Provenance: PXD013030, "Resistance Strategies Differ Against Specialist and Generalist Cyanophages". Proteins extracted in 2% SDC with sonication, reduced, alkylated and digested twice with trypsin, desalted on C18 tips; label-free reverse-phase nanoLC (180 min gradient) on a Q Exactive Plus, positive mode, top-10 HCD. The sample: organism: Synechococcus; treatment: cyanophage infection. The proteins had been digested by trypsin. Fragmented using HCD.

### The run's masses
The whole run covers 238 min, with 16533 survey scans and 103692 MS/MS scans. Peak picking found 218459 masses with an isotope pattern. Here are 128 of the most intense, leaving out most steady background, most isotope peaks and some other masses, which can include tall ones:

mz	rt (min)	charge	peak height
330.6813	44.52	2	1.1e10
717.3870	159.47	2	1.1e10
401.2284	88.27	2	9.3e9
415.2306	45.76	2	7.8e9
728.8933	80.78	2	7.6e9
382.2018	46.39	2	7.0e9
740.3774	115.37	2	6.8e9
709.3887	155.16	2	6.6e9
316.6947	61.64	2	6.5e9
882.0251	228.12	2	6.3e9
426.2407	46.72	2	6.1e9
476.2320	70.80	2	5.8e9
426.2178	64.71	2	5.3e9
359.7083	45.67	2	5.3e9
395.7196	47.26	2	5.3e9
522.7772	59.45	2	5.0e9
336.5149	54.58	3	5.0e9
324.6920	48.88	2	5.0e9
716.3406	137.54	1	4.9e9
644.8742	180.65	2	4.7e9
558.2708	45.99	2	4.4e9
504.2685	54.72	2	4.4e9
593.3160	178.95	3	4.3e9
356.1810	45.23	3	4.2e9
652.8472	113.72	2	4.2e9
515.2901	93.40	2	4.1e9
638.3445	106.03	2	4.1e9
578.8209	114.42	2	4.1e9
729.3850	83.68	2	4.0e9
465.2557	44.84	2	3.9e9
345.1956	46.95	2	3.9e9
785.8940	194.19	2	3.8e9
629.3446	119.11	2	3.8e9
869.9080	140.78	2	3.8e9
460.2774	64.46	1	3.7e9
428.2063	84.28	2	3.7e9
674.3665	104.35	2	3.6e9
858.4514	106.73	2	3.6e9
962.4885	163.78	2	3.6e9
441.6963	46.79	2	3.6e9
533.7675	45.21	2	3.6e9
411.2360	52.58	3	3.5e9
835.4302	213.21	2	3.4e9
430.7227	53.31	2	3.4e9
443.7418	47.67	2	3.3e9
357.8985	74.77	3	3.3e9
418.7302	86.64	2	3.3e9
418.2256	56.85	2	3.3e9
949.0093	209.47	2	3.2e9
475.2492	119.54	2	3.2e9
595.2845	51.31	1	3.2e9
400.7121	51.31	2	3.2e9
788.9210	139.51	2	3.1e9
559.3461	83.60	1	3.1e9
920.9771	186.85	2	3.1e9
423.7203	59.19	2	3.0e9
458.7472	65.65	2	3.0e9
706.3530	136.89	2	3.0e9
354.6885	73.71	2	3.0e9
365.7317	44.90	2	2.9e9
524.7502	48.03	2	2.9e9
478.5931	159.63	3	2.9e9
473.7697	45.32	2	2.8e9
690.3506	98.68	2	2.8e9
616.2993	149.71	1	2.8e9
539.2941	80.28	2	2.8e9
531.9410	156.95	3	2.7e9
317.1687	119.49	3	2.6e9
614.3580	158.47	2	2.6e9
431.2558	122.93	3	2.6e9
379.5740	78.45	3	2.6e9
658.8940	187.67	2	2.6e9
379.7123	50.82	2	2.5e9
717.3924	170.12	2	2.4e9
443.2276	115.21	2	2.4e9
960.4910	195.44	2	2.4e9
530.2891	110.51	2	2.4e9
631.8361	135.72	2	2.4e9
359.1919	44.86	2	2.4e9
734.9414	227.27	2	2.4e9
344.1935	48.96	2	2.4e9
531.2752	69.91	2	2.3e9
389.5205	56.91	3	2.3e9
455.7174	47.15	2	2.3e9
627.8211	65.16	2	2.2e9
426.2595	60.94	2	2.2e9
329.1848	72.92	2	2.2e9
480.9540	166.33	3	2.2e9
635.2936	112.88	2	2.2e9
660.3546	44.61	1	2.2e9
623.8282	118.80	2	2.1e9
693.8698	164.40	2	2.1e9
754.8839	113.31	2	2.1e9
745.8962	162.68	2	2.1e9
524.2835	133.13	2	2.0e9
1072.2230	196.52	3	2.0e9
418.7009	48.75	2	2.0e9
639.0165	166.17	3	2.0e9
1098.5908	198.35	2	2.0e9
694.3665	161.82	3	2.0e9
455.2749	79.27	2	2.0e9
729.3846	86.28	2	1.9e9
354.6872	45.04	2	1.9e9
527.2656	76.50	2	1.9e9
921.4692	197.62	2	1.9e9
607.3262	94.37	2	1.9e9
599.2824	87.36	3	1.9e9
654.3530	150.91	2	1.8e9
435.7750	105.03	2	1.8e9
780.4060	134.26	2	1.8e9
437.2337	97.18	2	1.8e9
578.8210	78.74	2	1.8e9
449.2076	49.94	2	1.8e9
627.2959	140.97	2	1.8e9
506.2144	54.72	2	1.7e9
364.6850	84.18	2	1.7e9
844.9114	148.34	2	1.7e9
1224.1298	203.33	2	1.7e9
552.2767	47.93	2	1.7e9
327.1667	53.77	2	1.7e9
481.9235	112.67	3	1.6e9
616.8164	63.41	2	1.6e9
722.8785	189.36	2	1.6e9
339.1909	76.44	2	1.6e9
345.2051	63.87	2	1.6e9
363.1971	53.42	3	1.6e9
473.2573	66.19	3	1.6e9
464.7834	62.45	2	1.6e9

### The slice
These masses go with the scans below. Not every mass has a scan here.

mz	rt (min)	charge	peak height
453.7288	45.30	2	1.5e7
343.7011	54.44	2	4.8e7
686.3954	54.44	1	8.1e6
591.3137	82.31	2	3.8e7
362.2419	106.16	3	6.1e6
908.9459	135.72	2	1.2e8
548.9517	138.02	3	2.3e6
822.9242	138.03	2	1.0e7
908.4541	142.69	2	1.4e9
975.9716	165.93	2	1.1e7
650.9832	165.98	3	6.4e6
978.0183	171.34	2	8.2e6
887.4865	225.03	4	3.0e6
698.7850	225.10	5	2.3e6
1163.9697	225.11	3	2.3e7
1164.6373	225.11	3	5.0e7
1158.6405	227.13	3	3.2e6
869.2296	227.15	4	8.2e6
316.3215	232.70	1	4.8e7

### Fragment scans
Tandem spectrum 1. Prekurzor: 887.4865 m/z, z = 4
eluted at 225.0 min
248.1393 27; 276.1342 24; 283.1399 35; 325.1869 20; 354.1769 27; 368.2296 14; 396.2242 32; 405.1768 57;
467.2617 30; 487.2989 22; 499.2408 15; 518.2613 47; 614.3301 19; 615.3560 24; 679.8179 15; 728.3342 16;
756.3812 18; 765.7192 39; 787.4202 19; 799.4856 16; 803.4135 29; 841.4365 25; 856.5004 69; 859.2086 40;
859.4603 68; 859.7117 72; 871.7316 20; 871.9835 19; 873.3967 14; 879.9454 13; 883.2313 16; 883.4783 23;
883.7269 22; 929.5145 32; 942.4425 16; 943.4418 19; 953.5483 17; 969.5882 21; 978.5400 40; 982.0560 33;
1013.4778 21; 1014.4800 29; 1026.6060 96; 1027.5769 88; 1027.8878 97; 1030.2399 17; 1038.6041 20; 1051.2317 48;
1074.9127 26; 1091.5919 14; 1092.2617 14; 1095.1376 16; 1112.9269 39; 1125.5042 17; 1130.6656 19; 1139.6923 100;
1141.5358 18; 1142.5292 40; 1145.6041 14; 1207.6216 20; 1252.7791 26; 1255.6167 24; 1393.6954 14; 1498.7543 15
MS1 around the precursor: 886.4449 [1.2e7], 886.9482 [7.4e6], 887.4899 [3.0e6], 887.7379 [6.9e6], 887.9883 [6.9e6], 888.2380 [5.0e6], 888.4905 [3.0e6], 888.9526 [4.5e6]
Explained peaks: 487.30 (y5); 615.36 (y6 +Q); 799.49 (y8 +AI); 856.50 (y9 +G); 969.59 (y10 +I); 1026.61 (y11 +G); 1139.69 (y12 +I); 1252.78 (y13 +I); 953.55 (y19++); 982.06 (y20++ +G); 1038.60 (y21++ +L); 1095.14 (y22++ +L); 1130.67 (y23++ +A); 929.51 (y29+++); 978.54 (y30+++ +F); 1051.23 (y32+++ +AF); 1074.91 (y33+++ +A); 1112.93 (y34+++ +N); 859.21 (y35++++ +P); 325.19 (b3 +LPN); 396.22 (b4 +A); 467.26 (b5 +A); 614.33 (b6 +F); 679.82 (b14++); 765.72 (b23+++); 803.41 (b24+++ +I); 368.23 (a4); 883.23 (precursor-NH3++++); 283.14 (internal-PNA); 354.18 (internal-PNAA); 859.46 (y35++++ isotope); 859.71 (y35++++ 2nd isotope); 883.48 (precursor-NH3++++ isotope); 883.73 (precursor-NH3++++ 2nd isotope)
Proposed peptides: {"LPNAAFFGGM[+15.9949]GHAALLGTTSLGH[+57.0215]IIGIGAIQGLAAR": 0.60}

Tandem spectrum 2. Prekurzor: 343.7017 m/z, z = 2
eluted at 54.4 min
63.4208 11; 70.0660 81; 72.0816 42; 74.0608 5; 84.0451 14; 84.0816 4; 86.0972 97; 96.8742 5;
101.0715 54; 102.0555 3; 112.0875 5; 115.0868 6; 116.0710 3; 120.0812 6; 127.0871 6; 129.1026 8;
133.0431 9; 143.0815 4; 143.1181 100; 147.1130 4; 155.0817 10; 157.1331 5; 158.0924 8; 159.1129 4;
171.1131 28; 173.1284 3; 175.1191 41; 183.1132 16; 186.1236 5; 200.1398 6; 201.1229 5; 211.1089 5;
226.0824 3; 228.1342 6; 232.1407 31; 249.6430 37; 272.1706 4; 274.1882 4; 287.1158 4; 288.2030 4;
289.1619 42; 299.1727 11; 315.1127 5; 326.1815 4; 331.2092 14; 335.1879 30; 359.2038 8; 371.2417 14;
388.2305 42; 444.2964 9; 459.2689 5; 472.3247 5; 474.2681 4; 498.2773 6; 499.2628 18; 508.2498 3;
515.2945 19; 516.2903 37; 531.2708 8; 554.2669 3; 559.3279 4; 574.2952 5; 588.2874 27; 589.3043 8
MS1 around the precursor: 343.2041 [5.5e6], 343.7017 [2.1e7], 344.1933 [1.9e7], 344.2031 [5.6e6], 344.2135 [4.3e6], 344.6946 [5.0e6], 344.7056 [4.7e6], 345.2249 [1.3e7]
Explained peaks: 175.12 (y1 +R); 232.14 (y2 +G); 289.16 (y3 +G); 388.23 (y4 +V); 516.29 (y5 +Q); 171.11 (b2 +GL); 299.17 (b3 +Q); 158.09 (y1-NH3); 499.26 (y5-NH3); 143.12 (a2); 335.19 (precursor-NH3++); 200.14 (internal-QV-CO); 228.13 (internal-QV); 72.08 (Imm-V); 84.05 (Imm-Q-NH3); 86.10 (Imm-L/I); 101.07 (Imm-Q); 112.09 (Imm-R-NH3)
Proposed peptides: {"GLQVGGR": 0.98}

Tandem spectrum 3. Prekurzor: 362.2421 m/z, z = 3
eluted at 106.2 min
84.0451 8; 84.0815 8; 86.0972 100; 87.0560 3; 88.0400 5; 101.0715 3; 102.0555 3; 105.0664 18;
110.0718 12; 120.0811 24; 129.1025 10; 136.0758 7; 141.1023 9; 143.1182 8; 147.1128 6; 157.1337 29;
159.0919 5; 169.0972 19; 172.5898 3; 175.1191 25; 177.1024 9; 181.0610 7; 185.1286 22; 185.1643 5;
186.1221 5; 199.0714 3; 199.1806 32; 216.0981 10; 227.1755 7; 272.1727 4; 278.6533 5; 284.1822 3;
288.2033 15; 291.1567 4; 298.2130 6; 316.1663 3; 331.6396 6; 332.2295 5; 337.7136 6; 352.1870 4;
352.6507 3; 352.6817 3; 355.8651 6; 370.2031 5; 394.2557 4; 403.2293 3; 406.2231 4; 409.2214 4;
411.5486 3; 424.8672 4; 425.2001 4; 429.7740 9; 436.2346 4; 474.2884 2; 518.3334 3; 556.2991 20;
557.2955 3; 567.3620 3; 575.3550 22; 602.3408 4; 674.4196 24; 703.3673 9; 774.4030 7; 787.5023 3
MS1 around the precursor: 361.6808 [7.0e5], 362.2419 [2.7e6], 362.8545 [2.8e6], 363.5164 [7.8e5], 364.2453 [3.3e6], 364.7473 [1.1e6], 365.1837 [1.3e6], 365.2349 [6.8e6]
Explained peaks: 147.11 (y1 +K); 332.23 (y3 +GK); 518.33 (y5 +SV); 575.36 (y6 +G); 674.42 (y7 +V); 337.71 (y7++); 787.50 (y8 +L); 394.26 (y8++); 429.77 (y9++ +A); 227.18 (b2 +LI); 298.21 (b3 +A); 129.10 (y1-H2O); 199.18 (a2); 84.08 (Imm-K-NH3); 86.10 (Imm-L/I)
Proposed peptides: {"LIALVGSVGKK": 0.99}

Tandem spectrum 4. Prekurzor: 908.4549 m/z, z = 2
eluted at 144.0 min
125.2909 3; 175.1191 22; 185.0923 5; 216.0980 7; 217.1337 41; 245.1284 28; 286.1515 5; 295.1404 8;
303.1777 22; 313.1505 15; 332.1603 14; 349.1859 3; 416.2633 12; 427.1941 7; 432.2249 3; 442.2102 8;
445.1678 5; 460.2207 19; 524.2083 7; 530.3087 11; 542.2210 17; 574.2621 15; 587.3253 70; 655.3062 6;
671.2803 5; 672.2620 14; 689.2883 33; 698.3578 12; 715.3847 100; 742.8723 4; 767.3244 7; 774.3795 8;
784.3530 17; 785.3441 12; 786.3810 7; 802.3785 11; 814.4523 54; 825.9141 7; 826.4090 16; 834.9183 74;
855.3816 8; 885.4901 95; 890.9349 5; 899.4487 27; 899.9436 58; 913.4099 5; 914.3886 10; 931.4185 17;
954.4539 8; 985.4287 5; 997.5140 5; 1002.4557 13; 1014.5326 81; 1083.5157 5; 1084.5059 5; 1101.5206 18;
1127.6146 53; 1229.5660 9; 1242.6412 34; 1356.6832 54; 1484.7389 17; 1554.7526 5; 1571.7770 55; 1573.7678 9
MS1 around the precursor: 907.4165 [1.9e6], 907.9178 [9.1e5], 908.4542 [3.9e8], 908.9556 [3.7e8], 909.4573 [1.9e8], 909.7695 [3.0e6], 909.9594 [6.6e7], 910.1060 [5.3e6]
Explained peaks: 175.12 (y1 +R); 303.18 (y2 +Q); 416.26 (y3 +I); 530.31 (y4 +N); 587.33 (y5 +G); 715.38 (y6 +Q); 814.45 (y7 +V); 885.49 (y8 +A); 1014.53 (y9 +E); 1127.61 (y10 +L); 1242.64 (y11 +D); 1356.68 (y12 +N); 1484.74 (y13 +Q); 742.87 (y13++); 1571.78 (y14 +S); 834.92 (y15++ +P); 245.13 (b2 +FP); 332.16 (b3 +S); 460.22 (b4 +Q); 574.26 (b5 +N); 689.29 (b6 +D); 802.38 (b7 +L); 931.42 (b8 +E); 1002.46 (b9 +A); 1101.52 (b10 +V); 286.15 (y2-NH3); 698.36 (y6-NH3); 997.51 (y9-NH3); 1554.75 (y14-NH3); 825.91 (y15-H2O++); 826.41 (y15-NH3++); 442.21 (b4-H2O); 671.28 (b6-H2O); 672.26 (b6-NH3); 785.34 (b7-NH3); 913.41 (b8-H2O); 914.39 (b8-NH3); 985.43 (b9-NH3); 1083.52 (b10-H2O); 217.13 (a2); 432.22 (a4); 774.38 (a7); 899.45 (precursor-H2O++); 899.94 (precursor-NH3++); 185.09 (internal-PS); 216.10 (internal-SQ); 295.14 (internal-PSQ-H2O); 313.15 (internal-PSQ); 427.19 (internal-PSQN); 445.17 (internal-SQND); 542.22 (internal-PSQND); 655.31 (internal-PSQNDL)
Proposed peptides: {"FPSQNDLEAVQGNIQR": 0.99}

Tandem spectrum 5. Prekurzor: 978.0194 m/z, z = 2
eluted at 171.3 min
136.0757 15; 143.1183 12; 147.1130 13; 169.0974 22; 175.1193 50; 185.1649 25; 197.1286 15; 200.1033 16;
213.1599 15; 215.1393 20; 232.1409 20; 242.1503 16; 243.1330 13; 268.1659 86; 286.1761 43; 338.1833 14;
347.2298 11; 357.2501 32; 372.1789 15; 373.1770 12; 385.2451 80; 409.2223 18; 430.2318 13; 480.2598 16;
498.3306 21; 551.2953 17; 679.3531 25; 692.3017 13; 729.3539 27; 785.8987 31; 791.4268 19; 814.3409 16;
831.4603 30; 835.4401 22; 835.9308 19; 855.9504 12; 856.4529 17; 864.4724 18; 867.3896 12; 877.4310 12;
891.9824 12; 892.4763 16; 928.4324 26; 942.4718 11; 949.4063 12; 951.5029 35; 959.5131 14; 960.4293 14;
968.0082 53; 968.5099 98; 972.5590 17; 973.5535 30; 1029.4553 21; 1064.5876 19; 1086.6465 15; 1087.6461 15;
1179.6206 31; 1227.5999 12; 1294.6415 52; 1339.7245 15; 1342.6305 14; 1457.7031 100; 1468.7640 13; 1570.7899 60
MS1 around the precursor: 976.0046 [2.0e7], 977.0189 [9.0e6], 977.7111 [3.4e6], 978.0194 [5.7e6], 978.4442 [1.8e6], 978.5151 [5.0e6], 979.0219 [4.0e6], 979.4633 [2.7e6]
Explained peaks: 175.12 (y1 +R); 338.18 (y2 +Y); 409.22 (y3 +A); 480.26 (y4 +A); 551.30 (y5 +A); 679.35 (y6 +Q); 864.47 (y7 +K[+57.0215]); 951.50 (y8 +S); 1064.59 (y9 +L); 1179.62 (y10 +D); 1294.64 (y11 +D); 1457.70 (y12 +Y); 729.35 (y12++); 1570.79 (y13 +I); 785.90 (y13++); 835.44 (y14++ +V); 891.98 (y15++ +L); 286.18 (b3 +ATL); 385.25 (b4 +V); 498.33 (b5 +I); 268.17 (b3-H2O); 357.25 (a4); 185.16 (internal-LV-CO); 197.13 (internal-TL-H2O); 200.10 (internal-QA); 213.16 (internal-LV); 215.14 (internal-TL); 136.08 (Imm-Y); 892.48 (y15++ isotope)
Proposed peptides: {"ATLVIYDDLSK[+57.0215]QAAAYR": 0.90}

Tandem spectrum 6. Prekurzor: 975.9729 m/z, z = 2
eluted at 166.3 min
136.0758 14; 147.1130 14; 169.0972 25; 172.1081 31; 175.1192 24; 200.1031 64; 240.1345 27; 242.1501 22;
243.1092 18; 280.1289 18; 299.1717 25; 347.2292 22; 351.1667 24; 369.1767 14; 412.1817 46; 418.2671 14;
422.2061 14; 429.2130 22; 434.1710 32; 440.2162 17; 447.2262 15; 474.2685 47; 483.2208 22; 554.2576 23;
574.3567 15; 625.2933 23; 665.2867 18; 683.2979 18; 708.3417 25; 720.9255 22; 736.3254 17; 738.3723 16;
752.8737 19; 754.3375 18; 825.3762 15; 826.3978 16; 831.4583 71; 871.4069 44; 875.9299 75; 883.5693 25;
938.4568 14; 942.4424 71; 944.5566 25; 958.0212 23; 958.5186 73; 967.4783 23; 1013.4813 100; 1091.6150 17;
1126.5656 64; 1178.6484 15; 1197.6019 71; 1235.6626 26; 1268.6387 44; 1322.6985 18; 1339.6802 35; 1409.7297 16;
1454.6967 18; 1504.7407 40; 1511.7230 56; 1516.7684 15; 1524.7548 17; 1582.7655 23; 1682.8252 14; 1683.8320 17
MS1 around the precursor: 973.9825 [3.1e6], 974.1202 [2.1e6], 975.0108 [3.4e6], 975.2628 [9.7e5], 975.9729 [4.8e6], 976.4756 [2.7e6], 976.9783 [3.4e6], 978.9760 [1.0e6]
Explained peaks: 175.12 (y1 +R); 708.34 (y6); 871.41 (y7 +Y); 942.44 (y8 +A); 1013.48 (y9 +A); 1126.57 (y10 +L); 1197.60 (y11 +A); 1268.64 (y12 +A); 1339.68 (y13 +A); 1454.70 (y14 +D); 1511.72 (y15 +G); 1582.77 (y16 +A); 875.93 (y18++ +PA); 369.18 (b4); 440.22 (b5 +A); 683.30 (b8 +GDA); 754.34 (b9 +A); 825.38 (b10 +A); 938.46 (b11 +L); 280.13 (b3-H2O); 351.17 (b4-H2O); 422.21 (b5-H2O); 665.29 (b8-H2O); 736.33 (b9-H2O); 169.10 (internal-AP); 200.10 (internal-AAG); 240.13 (internal-APA); 412.18 (internal-PAAGD); 483.22 (internal-PAAGDA); 136.08 (Imm-Y)
Proposed peptides: {"EAPAAGDAAALAAYNNTFGR": 0.99}

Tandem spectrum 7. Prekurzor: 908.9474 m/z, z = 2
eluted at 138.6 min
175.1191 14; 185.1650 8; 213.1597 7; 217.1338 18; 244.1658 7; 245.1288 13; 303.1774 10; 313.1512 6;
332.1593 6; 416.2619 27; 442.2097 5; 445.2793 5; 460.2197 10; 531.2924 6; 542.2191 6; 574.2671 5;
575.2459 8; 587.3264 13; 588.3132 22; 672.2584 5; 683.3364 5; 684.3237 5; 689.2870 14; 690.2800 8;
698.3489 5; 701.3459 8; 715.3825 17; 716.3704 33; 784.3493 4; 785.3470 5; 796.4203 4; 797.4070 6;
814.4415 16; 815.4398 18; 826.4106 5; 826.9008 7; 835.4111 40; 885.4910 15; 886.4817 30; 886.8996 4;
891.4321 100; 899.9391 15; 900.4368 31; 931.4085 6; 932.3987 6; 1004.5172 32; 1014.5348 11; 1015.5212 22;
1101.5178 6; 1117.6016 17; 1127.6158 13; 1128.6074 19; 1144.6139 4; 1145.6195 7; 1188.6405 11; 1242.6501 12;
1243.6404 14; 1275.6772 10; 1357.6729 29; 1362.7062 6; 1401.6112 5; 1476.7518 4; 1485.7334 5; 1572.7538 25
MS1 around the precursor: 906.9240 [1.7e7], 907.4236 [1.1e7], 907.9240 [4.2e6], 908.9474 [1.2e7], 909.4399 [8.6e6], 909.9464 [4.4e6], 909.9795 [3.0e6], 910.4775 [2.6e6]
Compared with scan 4, the neutral mass is about 0.99 Da heavier. Shared peaks include scan 4's b4, b5, b6, b8, b10, y1, y2 and y3. Shifted by that mass: that scan's y4 to 531.29, y5 to 588.31, y6 to 716.37, y7 to 815.44, y8 to 886.48.
Explained peaks: 175.12 (y1 +R); 303.18 (y2 +Q); 416.26 (y3 +I); 531.29 (y4 +N[+0.9840]); 588.31 (y5 +G); 716.37 (y6 +Q); 815.44 (y7 +V); 886.48 (y8 +A); 1015.52 (y9 +E); 1128.61 (y10 +L); 1243.64 (y11 +D); 1357.67 (y12 +N); 1485.73 (y13 +Q); 1572.75 (y14 +S); 835.41 (y15++ +P); 245.13 (b2 +FP); 332.16 (b3 +S); 460.22 (b4 +Q); 574.27 (b5 +N); 689.29 (b6 +D); 931.41 (b8 +LE); 1101.52 (b10 +AV); 1401.61 (b13 +QGN[+0.9840]); 826.41 (y15-H2O++); 826.90 (y15-NH3++); 442.21 (b4-H2O); 672.26 (b6-NH3); 784.35 (b7-H2O); 785.35 (b7-NH3); 217.13 (a2); 899.94 (precursor-H2O++); 900.44 (precursor-NH3++); 313.15 (internal-PSQ); 542.22 (internal-PSQND)
Proposed peptides: {"FPSQNDLEAVQGN[+0.9840]IQR": 0.80, "FPSQN[+0.9840]DLEAVQGNIQR": 0.15}
The fragments leave the site open.

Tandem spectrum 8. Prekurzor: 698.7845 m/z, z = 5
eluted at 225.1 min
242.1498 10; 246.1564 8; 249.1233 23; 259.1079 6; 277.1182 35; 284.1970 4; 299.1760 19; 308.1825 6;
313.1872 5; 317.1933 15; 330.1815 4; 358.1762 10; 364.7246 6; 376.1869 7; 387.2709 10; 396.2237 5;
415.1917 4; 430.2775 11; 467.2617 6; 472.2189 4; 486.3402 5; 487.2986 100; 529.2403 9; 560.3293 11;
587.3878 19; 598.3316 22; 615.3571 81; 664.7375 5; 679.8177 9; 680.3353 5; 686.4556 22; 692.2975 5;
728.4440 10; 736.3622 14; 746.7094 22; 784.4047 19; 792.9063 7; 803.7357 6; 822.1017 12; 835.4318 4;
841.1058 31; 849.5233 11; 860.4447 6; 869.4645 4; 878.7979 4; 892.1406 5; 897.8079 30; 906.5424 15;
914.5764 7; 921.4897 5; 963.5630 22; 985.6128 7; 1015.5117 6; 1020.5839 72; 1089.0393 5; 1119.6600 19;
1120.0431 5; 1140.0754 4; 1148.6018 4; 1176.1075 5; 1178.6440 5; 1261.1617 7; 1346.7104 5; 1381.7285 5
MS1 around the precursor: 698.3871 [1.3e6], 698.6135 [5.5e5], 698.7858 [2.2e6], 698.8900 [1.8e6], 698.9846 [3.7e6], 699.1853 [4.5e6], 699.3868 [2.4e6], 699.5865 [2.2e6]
Explained peaks: 246.16 (y2 +AR); 317.19 (y3 +A); 430.28 (y4 +L); 487.30 (y5 +G); 615.36 (y6 +Q); 308.18 (y6++); 728.44 (y7 +I); 364.72 (y7++); 396.22 (b4); 467.26 (b5 +A); 679.82 (b14++); 736.36 (b15++ +L); 792.91 (b16++ +L); 746.71 (b23+++); 1176.11 (b24++ +I); 784.40 (b24+++); 822.10 (b25+++ +I); 1261.16 (b26++ +G); 841.11 (b26+++); 878.80 (b27+++ +I); 897.81 (b28+++ +G); 1381.73 (b29++ +A); 921.49 (b29+++); 598.33 (y6-NH3); 242.15 (internal-IQ); 284.20 (internal-LLG); 313.19 (internal-AIQ)
Proposed peptides: {"LPNAAFFGGM[+15.9949]GHAALLGTTSLGHIIGIGAIQGLAAR": 0.90}
Likely co-fragmented peptide: EFVGGGYVTVLVR/2 at m/z 698.39, with 277.12 (b2); 376.19 (b3); 387.27 (y3); 486.34 (y4); 587.39 (y5); 686.46 (y6); 849.52 (y7); 906.54 (y8); 963.56 (y9); 1020.58 (y10); 1119.66 (y11)

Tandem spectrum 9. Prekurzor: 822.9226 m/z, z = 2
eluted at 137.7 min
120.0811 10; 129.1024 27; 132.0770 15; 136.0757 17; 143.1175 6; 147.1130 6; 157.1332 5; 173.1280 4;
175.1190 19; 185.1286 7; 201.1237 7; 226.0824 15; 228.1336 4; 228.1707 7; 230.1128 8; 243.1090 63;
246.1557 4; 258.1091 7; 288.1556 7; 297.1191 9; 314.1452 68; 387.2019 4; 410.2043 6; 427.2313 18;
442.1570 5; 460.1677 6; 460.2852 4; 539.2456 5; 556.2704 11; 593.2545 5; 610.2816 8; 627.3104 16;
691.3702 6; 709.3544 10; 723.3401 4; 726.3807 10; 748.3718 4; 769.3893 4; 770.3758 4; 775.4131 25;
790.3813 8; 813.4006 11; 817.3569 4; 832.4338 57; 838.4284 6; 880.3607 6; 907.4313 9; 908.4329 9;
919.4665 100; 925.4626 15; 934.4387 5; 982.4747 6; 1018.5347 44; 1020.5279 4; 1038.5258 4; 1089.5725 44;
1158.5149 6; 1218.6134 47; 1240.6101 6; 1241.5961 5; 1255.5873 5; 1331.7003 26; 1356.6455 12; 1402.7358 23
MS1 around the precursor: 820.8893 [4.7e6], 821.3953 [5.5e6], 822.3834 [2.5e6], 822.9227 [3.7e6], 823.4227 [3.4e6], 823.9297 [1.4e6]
Explained peaks: 175.12 (y1 +R); 246.16 (y2 +A); 460.29 (y4 +TL); 775.41 (y7 +PSM); 832.43 (y8 +G); 919.47 (y9 +S); 1018.53 (y10 +V); 1089.57 (y11 +A); 1218.61 (y12 +E); 1331.70 (y13 +L); 1402.74 (y14 +A); 243.11 (b2 +NQ); 314.15 (b3 +A); 427.23 (b4 +L); 556.27 (b5 +E); 627.31 (b6 +A); 726.38 (b7 +V); 226.08 (b2-NH3); 297.12 (b3-NH3); 410.20 (b4-NH3); 539.25 (b5-NH3); 610.28 (b6-NH3); 709.35 (b7-NH3); 157.13 (internal-AL-CO); 185.13 (internal-AL)
Proposed peptides: {"NQALEAVSGPSMTLAR": 0.99}

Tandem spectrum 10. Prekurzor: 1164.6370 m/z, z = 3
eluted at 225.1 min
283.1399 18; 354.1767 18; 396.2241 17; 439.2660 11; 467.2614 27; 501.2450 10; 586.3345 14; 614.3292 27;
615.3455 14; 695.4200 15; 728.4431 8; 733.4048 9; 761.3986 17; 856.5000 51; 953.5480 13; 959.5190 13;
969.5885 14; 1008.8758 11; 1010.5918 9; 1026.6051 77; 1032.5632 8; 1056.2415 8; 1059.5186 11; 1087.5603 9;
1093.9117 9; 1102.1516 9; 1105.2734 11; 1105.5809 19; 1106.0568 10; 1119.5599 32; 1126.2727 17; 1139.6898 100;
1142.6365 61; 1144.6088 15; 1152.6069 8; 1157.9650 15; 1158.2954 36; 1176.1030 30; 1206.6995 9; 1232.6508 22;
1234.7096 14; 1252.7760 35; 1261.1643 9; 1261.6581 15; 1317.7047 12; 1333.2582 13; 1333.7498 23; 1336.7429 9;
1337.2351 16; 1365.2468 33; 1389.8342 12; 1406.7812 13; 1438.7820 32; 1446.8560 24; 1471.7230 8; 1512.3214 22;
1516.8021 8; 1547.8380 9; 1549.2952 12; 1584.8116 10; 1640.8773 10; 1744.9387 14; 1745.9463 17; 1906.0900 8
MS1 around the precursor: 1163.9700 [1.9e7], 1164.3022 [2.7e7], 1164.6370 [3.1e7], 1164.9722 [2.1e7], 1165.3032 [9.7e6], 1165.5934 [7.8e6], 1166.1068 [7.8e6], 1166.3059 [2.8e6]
Explained peaks: 728.44 (y7); 856.50 (y9 +GA); 969.59 (y10 +I); 1026.61 (y11 +G); 1139.69 (y12 +I); 1252.78 (y13 +I); 1389.83 (y14 +H); 695.42 (y14++); 1446.86 (y15 +G); 1906.09 (y20); 953.55 (y20++); 1102.15 (y23++ +ALL); 1234.71 (y26++ +GHA); 1336.74 (y28++ +GM[+15.9949]); 1365.25 (y29++ +G); 1438.78 (y30++ +F); 1512.32 (y31++ +F); 1547.84 (y32++ +A); 1126.27 (y35+++ +PNA); 396.22 (b4); 467.26 (b5 +A); 614.33 (b6 +F); 761.40 (b7 +F); 1471.72 (b15); 1584.81 (b16 +L); 1119.56 (b23++); 1176.10 (b24++ +I); 1232.65 (b25++ +I); 1261.16 (b26++ +G); 1317.70 (b27++ +I); 1333.26 (y29-CH4SO++); 1406.78 (y30-CH4SO++); 439.27 (a5); 586.33 (a6); 733.40 (a7); 1142.64 (precursor-CH4SO+++); 1157.97 (precursor-H2O+++); 1158.30 (precursor-NH3+++); 283.14 (internal-PNA); 354.18 (internal-PNAA); 501.25 (internal-PNAAF); 1261.66 (b26++ isotope); 1333.75 (y29-CH4SO++ isotope); 1337.24 (y28++ isotope)
Proposed peptides: {"LPNAAFFGGM[+15.9949]GHAALLGTTSLGHIIGIGAIQGLAAR isolated at M+2": 0.98}

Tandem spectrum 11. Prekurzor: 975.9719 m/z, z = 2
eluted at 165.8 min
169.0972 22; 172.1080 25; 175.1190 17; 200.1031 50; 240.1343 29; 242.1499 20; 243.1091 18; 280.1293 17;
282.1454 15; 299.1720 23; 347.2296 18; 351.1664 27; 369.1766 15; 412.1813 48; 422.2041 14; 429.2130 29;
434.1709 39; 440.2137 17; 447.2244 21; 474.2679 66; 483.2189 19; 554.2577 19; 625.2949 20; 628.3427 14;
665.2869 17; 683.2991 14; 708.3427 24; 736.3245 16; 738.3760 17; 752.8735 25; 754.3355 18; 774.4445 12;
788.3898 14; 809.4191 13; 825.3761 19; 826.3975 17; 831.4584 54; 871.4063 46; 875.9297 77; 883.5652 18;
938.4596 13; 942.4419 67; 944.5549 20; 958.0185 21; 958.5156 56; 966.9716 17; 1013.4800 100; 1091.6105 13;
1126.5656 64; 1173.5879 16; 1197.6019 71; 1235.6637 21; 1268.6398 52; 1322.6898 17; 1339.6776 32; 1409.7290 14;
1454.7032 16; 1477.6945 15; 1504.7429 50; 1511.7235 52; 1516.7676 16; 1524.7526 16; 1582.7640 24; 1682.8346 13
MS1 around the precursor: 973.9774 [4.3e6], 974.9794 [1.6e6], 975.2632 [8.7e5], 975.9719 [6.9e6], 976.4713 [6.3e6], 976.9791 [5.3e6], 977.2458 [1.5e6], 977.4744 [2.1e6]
Same precursor as scan 6 and at about the same time. The peaks in common include scan 6's y10, y11, y12, y13, y14, y15, y16 and y18++.
Explained peaks: 175.12 (y1 +R); 708.34 (y6); 871.41 (y7 +Y); 942.44 (y8 +A); 1013.48 (y9 +A); 1126.57 (y10 +L); 1197.60 (y11 +A); 1268.64 (y12 +A); 1339.68 (y13 +A); 1454.70 (y14 +D); 1511.72 (y15 +G); 1582.76 (y16 +A); 875.93 (y18++ +PA); 369.18 (b4); 440.21 (b5 +A); 683.30 (b8 +GDA); 754.34 (b9 +A); 825.38 (b10 +A); 938.46 (b11 +L); 280.13 (b3-H2O); 351.17 (b4-H2O); 422.20 (b5-H2O); 665.29 (b8-H2O); 736.32 (b9-H2O); 966.97 (precursor-H2O++); 169.10 (internal-AP); 200.10 (internal-AAG); 240.13 (internal-APA); 412.18 (internal-PAAGD); 483.22 (internal-PAAGDA)
Proposed peptides: {"EAPAAGDAAALAAYNNTFGR": 0.99}

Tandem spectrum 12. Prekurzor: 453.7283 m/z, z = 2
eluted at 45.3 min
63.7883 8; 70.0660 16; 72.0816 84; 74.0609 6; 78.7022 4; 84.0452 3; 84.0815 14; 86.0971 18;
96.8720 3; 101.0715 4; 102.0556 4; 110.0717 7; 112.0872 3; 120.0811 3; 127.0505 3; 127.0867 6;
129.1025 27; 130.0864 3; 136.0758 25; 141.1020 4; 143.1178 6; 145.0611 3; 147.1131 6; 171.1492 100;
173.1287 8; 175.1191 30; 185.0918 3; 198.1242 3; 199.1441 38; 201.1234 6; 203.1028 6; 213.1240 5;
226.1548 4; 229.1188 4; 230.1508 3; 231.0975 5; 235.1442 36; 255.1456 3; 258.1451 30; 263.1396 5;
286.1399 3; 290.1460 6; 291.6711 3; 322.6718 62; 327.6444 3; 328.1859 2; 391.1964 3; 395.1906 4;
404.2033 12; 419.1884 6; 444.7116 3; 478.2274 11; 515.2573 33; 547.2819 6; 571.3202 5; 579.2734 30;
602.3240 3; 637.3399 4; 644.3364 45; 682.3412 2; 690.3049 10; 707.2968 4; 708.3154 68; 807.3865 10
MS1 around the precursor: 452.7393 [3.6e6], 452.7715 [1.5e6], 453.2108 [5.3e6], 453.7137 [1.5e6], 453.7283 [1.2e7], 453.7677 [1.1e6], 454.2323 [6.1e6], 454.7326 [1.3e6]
Explained peaks: 175.12 (y1 +R); 290.15 (y2 +D); 391.20 (y3 +T); 478.23 (y4 +S); 579.27 (y5 +T); 708.32 (y6 +E); 807.39 (y7 +V); 199.14 (b2 +VV); 328.19 (b3 +E); 690.30 (y6-H2O); 395.19 (y7-H2O++); 171.15 (a2); 201.12 (internal-VE-CO); 203.10 (internal-ET-CO); 229.12 (internal-VE); 231.10 (internal-ET); 72.08 (Imm-V); 74.06 (Imm-T); 84.05 (Imm-E-H2O); 102.06 (Imm-E); 112.09 (Imm-R-NH3)
Proposed peptides: {"VVETSTDR": 0.99}

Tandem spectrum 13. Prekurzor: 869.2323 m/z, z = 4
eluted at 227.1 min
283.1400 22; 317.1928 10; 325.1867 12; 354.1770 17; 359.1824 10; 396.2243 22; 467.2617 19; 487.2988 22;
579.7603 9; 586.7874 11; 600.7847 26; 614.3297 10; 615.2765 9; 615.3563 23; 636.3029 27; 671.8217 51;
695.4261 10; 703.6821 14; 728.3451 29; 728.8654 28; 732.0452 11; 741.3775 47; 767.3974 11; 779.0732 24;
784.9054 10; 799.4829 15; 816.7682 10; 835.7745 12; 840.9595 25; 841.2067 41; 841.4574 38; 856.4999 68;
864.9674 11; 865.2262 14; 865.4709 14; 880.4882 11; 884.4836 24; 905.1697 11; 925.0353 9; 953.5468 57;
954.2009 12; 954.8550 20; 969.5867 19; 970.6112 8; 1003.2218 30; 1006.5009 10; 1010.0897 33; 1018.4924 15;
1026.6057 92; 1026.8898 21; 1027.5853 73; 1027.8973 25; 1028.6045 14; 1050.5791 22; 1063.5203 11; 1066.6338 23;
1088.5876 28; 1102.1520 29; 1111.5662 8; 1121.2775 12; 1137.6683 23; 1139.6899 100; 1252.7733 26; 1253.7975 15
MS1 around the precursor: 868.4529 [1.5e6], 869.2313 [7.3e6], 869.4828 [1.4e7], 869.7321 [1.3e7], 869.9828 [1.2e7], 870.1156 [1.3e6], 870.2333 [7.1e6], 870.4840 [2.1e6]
Against scan 8, the neutral mass is about 15.99 Da lighter. Recurring here: that scan's b4, b5, y3, y5 and y6. Shifted by that mass, divided by the ion's charge: that scan's b14++ to 671.82, b16++ to 784.91, b23+++ to 741.38, b24+++ to 779.07, b25+++ to 816.77.
Explained peaks: 317.19 (y3 +AAR); 487.30 (y5 +GL); 615.36 (y6 +Q); 799.48 (y8 +AI); 856.50 (y9 +G); 969.59 (y10 +I); 1026.61 (y11 +G); 1139.69 (y12 +I); 1252.77 (y13 +I); 695.43 (y14++ +H); 925.04 (y19++); 953.55 (y20++ +G); 1010.09 (y21++ +L); 1066.63 (y22++ +L); 1102.15 (y23++ +A); 1137.67 (y24++ +A); 905.17 (y29+++); 954.20 (y30+++ +F); 1003.22 (y31+++ +F); 1026.89 (y32+++ +A); 1050.58 (y33+++ +A); 1088.59 (y34+++ +N); 840.96 (y35++++ +P); 325.19 (b3 +LPN); 396.22 (b4 +A); 467.26 (b5 +A); 614.33 (b6 +F); 600.78 (b12++); 636.30 (b13++ +A); 671.82 (b14++ +A); 784.91 (b16++ +LL); 1111.57 (b23++); 741.38 (b23+++); 779.07 (b24+++ +I); 816.77 (b25+++ +I); 835.77 (b26+++ +G); 864.97 (precursor-NH3++++); 283.14 (internal-PNA); 354.18 (internal-PNAA); 841.21 (y35++++ isotope); 841.46 (y35++++ 2nd isotope)
Proposed peptides: {"LPNAAFFGGMGHAALLGTTSLGHIIGIGAIQGLAAR": 0.99}

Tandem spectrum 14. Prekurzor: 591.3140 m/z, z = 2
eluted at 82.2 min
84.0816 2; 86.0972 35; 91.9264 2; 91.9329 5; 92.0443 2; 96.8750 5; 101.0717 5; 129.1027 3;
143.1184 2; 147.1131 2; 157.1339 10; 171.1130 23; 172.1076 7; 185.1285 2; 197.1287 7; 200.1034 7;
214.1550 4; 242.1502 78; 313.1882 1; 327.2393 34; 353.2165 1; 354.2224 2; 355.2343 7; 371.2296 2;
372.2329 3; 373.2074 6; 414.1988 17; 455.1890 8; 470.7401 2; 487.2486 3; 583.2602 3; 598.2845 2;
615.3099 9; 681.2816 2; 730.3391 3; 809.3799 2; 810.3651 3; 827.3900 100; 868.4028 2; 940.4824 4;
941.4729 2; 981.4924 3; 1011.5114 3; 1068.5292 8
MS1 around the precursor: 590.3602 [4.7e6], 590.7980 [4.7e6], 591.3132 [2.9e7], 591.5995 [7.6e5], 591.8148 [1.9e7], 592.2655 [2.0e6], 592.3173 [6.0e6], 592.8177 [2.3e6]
Explained peaks: 147.11 (y1 +K); 373.21 (y3 +PE); 487.25 (y4 +N); 615.31 (y5 +Q); 730.34 (y6 +D); 827.39 (y7 +P); 414.20 (y7++); 940.48 (y8 +I); 470.74 (y8++); 1011.51 (y9 +A); 1068.53 (y10 +G); 171.11 (b2 +IG); 242.15 (b3 +A); 355.23 (b4 +I); 129.10 (y1-H2O); 598.28 (y5-NH3); 809.38 (y7-H2O); 810.37 (y7-NH3); 143.12 (a2); 214.16 (a3); 327.24 (a4); 157.13 (internal-AI-CO); 185.13 (internal-AI); 455.19 (internal-PDQN); 681.28 (internal-PDQNPE); 84.08 (Imm-K-NH3); 86.10 (Imm-L/I); 101.07 (Imm-Q)
Proposed peptides: {"IGAIPDQNPEK": 0.99}

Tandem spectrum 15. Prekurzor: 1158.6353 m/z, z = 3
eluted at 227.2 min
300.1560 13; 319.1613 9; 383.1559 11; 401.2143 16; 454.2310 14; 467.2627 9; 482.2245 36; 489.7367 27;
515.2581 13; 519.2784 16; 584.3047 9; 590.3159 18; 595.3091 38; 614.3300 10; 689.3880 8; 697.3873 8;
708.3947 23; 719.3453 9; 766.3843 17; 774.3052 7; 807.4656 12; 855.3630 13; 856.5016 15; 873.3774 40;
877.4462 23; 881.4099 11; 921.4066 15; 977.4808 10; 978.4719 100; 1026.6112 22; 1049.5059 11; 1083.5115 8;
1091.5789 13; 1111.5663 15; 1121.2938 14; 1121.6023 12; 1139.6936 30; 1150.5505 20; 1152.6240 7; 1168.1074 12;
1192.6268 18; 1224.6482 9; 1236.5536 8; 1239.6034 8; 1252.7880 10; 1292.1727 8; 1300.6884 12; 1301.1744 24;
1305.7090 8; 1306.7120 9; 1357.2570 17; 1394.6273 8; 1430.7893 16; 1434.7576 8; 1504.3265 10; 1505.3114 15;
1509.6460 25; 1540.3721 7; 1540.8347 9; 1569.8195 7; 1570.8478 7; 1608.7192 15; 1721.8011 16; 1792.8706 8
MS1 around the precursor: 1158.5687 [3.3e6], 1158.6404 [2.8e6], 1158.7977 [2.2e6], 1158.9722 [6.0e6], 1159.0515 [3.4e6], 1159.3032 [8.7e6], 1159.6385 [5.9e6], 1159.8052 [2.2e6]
Same neutral mass as scan 13, at another charge and at about the same time. Shared peaks include scan 13's b5, b6, b23++, y9, y11, y12 and y13.
Explained peaks: 856.50 (y9); 1026.61 (y11 +GI); 1139.69 (y12 +I); 1252.79 (y13 +I); 1357.26 (y29++); 1430.79 (y30++ +F); 1504.33 (y31++ +F); 467.26 (b5); 614.33 (b6 +F); 1111.57 (b23++); 1168.11 (b24++ +I); 1224.65 (b25++ +I); 1300.69 (b27-H2O++); 1570.85 (b33-NH3++); 1152.62 (precursor-H2O+++)
Proposed peptides: {"LPNAAFFGGMGHAALLGTTSLGHIIGIGAIQGLAAR": 0.60}

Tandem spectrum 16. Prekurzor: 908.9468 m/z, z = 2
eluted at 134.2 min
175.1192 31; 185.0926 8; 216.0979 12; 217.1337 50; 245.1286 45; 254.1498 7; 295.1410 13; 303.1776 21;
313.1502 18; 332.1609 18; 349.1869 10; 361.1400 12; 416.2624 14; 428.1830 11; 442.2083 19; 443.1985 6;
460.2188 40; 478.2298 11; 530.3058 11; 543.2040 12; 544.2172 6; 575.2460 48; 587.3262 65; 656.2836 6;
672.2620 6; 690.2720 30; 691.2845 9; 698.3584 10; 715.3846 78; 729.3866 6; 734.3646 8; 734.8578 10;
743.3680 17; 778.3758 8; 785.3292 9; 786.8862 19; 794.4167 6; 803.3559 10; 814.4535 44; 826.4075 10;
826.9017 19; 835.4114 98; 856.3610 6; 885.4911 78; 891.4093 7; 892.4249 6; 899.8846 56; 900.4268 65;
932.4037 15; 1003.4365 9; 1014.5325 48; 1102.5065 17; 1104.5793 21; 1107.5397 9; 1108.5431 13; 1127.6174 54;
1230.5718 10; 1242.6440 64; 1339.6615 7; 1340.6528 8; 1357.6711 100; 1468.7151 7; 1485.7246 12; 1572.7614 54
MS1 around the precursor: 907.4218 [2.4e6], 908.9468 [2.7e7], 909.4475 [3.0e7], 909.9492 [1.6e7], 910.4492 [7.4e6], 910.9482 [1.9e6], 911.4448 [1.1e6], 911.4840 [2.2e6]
Compared with scan 4, the neutral mass is about 0.98 Da heavier. The peaks in common include that scan's y4, y5, y6, y7, y8, y9, y10 and y11. Moved by the same mass: scan 4's b5 to 575.25, b6 to 690.27, b7 to 803.36, b8 to 932.40, b9 to 1003.44.
Explained peaks: 175.12 (y1 +R); 303.18 (y2 +Q); 416.26 (y3 +I); 530.31 (y4 +N); 587.33 (y5 +G); 715.38 (y6 +Q); 814.45 (y7 +V); 885.49 (y8 +A); 1014.53 (y9 +E); 1127.62 (y10 +L); 1242.64 (y11 +D); 1357.67 (y12 +N[+0.9840]); 1485.72 (y13 +Q); 743.37 (y13++); 1572.76 (y14 +S); 786.89 (y14++); 835.41 (y15++ +P); 245.13 (b2 +FP); 332.16 (b3 +S); 460.22 (b4 +Q); 575.25 (b5 +N[+0.9840]); 690.27 (b6 +D); 803.36 (b7 +L); 932.40 (b8 +E); 1003.44 (b9 +A); 1102.51 (b10 +V); 1230.57 (b11 +Q); 698.36 (y6-NH3); 1339.66 (y12-H2O); 1340.65 (y12-NH3); 1468.72 (y13-NH3); 734.36 (y13-H2O++); 734.86 (y13-NH3++); 778.38 (y14-NH3++); 826.41 (y15-H2O++); 826.90 (y15-NH3++); 442.21 (b4-H2O); 672.26 (b6-H2O); 217.13 (a2); 900.43 (precursor-NH3++); 185.09 (internal-PS); 216.10 (internal-SQ); 295.14 (internal-PSQ-H2O); 313.15 (internal-PSQ); 543.20 (internal-PSQN[+0.9840]D)
Proposed peptides: {"FPSQN[+0.9840]DLEAVQGNIQR": 0.99}

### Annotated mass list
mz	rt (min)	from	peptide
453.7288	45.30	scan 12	VVETSTDR
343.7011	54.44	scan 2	GLQVGGR
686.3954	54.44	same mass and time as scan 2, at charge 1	GLQVGGR
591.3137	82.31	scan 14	IGAIPDQNPEK
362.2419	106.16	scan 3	LIALVGSVGKK
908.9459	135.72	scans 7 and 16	FPSQN[+0.9840]DLEAVQGNIQR
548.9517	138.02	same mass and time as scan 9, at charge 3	NQALEAVSGPSMTLAR
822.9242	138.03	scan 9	NQALEAVSGPSMTLAR
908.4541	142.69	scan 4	FPSQNDLEAVQGNIQR
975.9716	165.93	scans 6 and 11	EAPAAGDAAALAAYNNTFGR
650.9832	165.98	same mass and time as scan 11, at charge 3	EAPAAGDAAALAAYNNTFGR
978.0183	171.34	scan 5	ATLVIYDDLSK[+57.0215]QAAAYR
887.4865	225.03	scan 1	LPNAAFFGGM[+15.9949]GHAALLGTTSLGH[+57.0215]IIGIGAIQGLAAR (uncertain)
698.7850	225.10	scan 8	LPNAAFFGGM[+15.9949]GHAALLGTTSLGHIIGIGAIQGLAAR
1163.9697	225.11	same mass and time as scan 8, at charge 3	LPNAAFFGGM[+15.9949]GHAALLGTTSLGHIIGIGAIQGLAAR
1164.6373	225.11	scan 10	LPNAAFFGGM[+15.9949]GHAALLGTTSLGHIIGIGAIQGLAAR isolated at M+2
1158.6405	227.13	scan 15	LPNAAFFGGMGHAALLGTTSLGHIIGIGAIQGLAAR (uncertain)
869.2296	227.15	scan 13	LPNAAFFGGMGHAALLGTTSLGHIIGIGAIQGLAAR
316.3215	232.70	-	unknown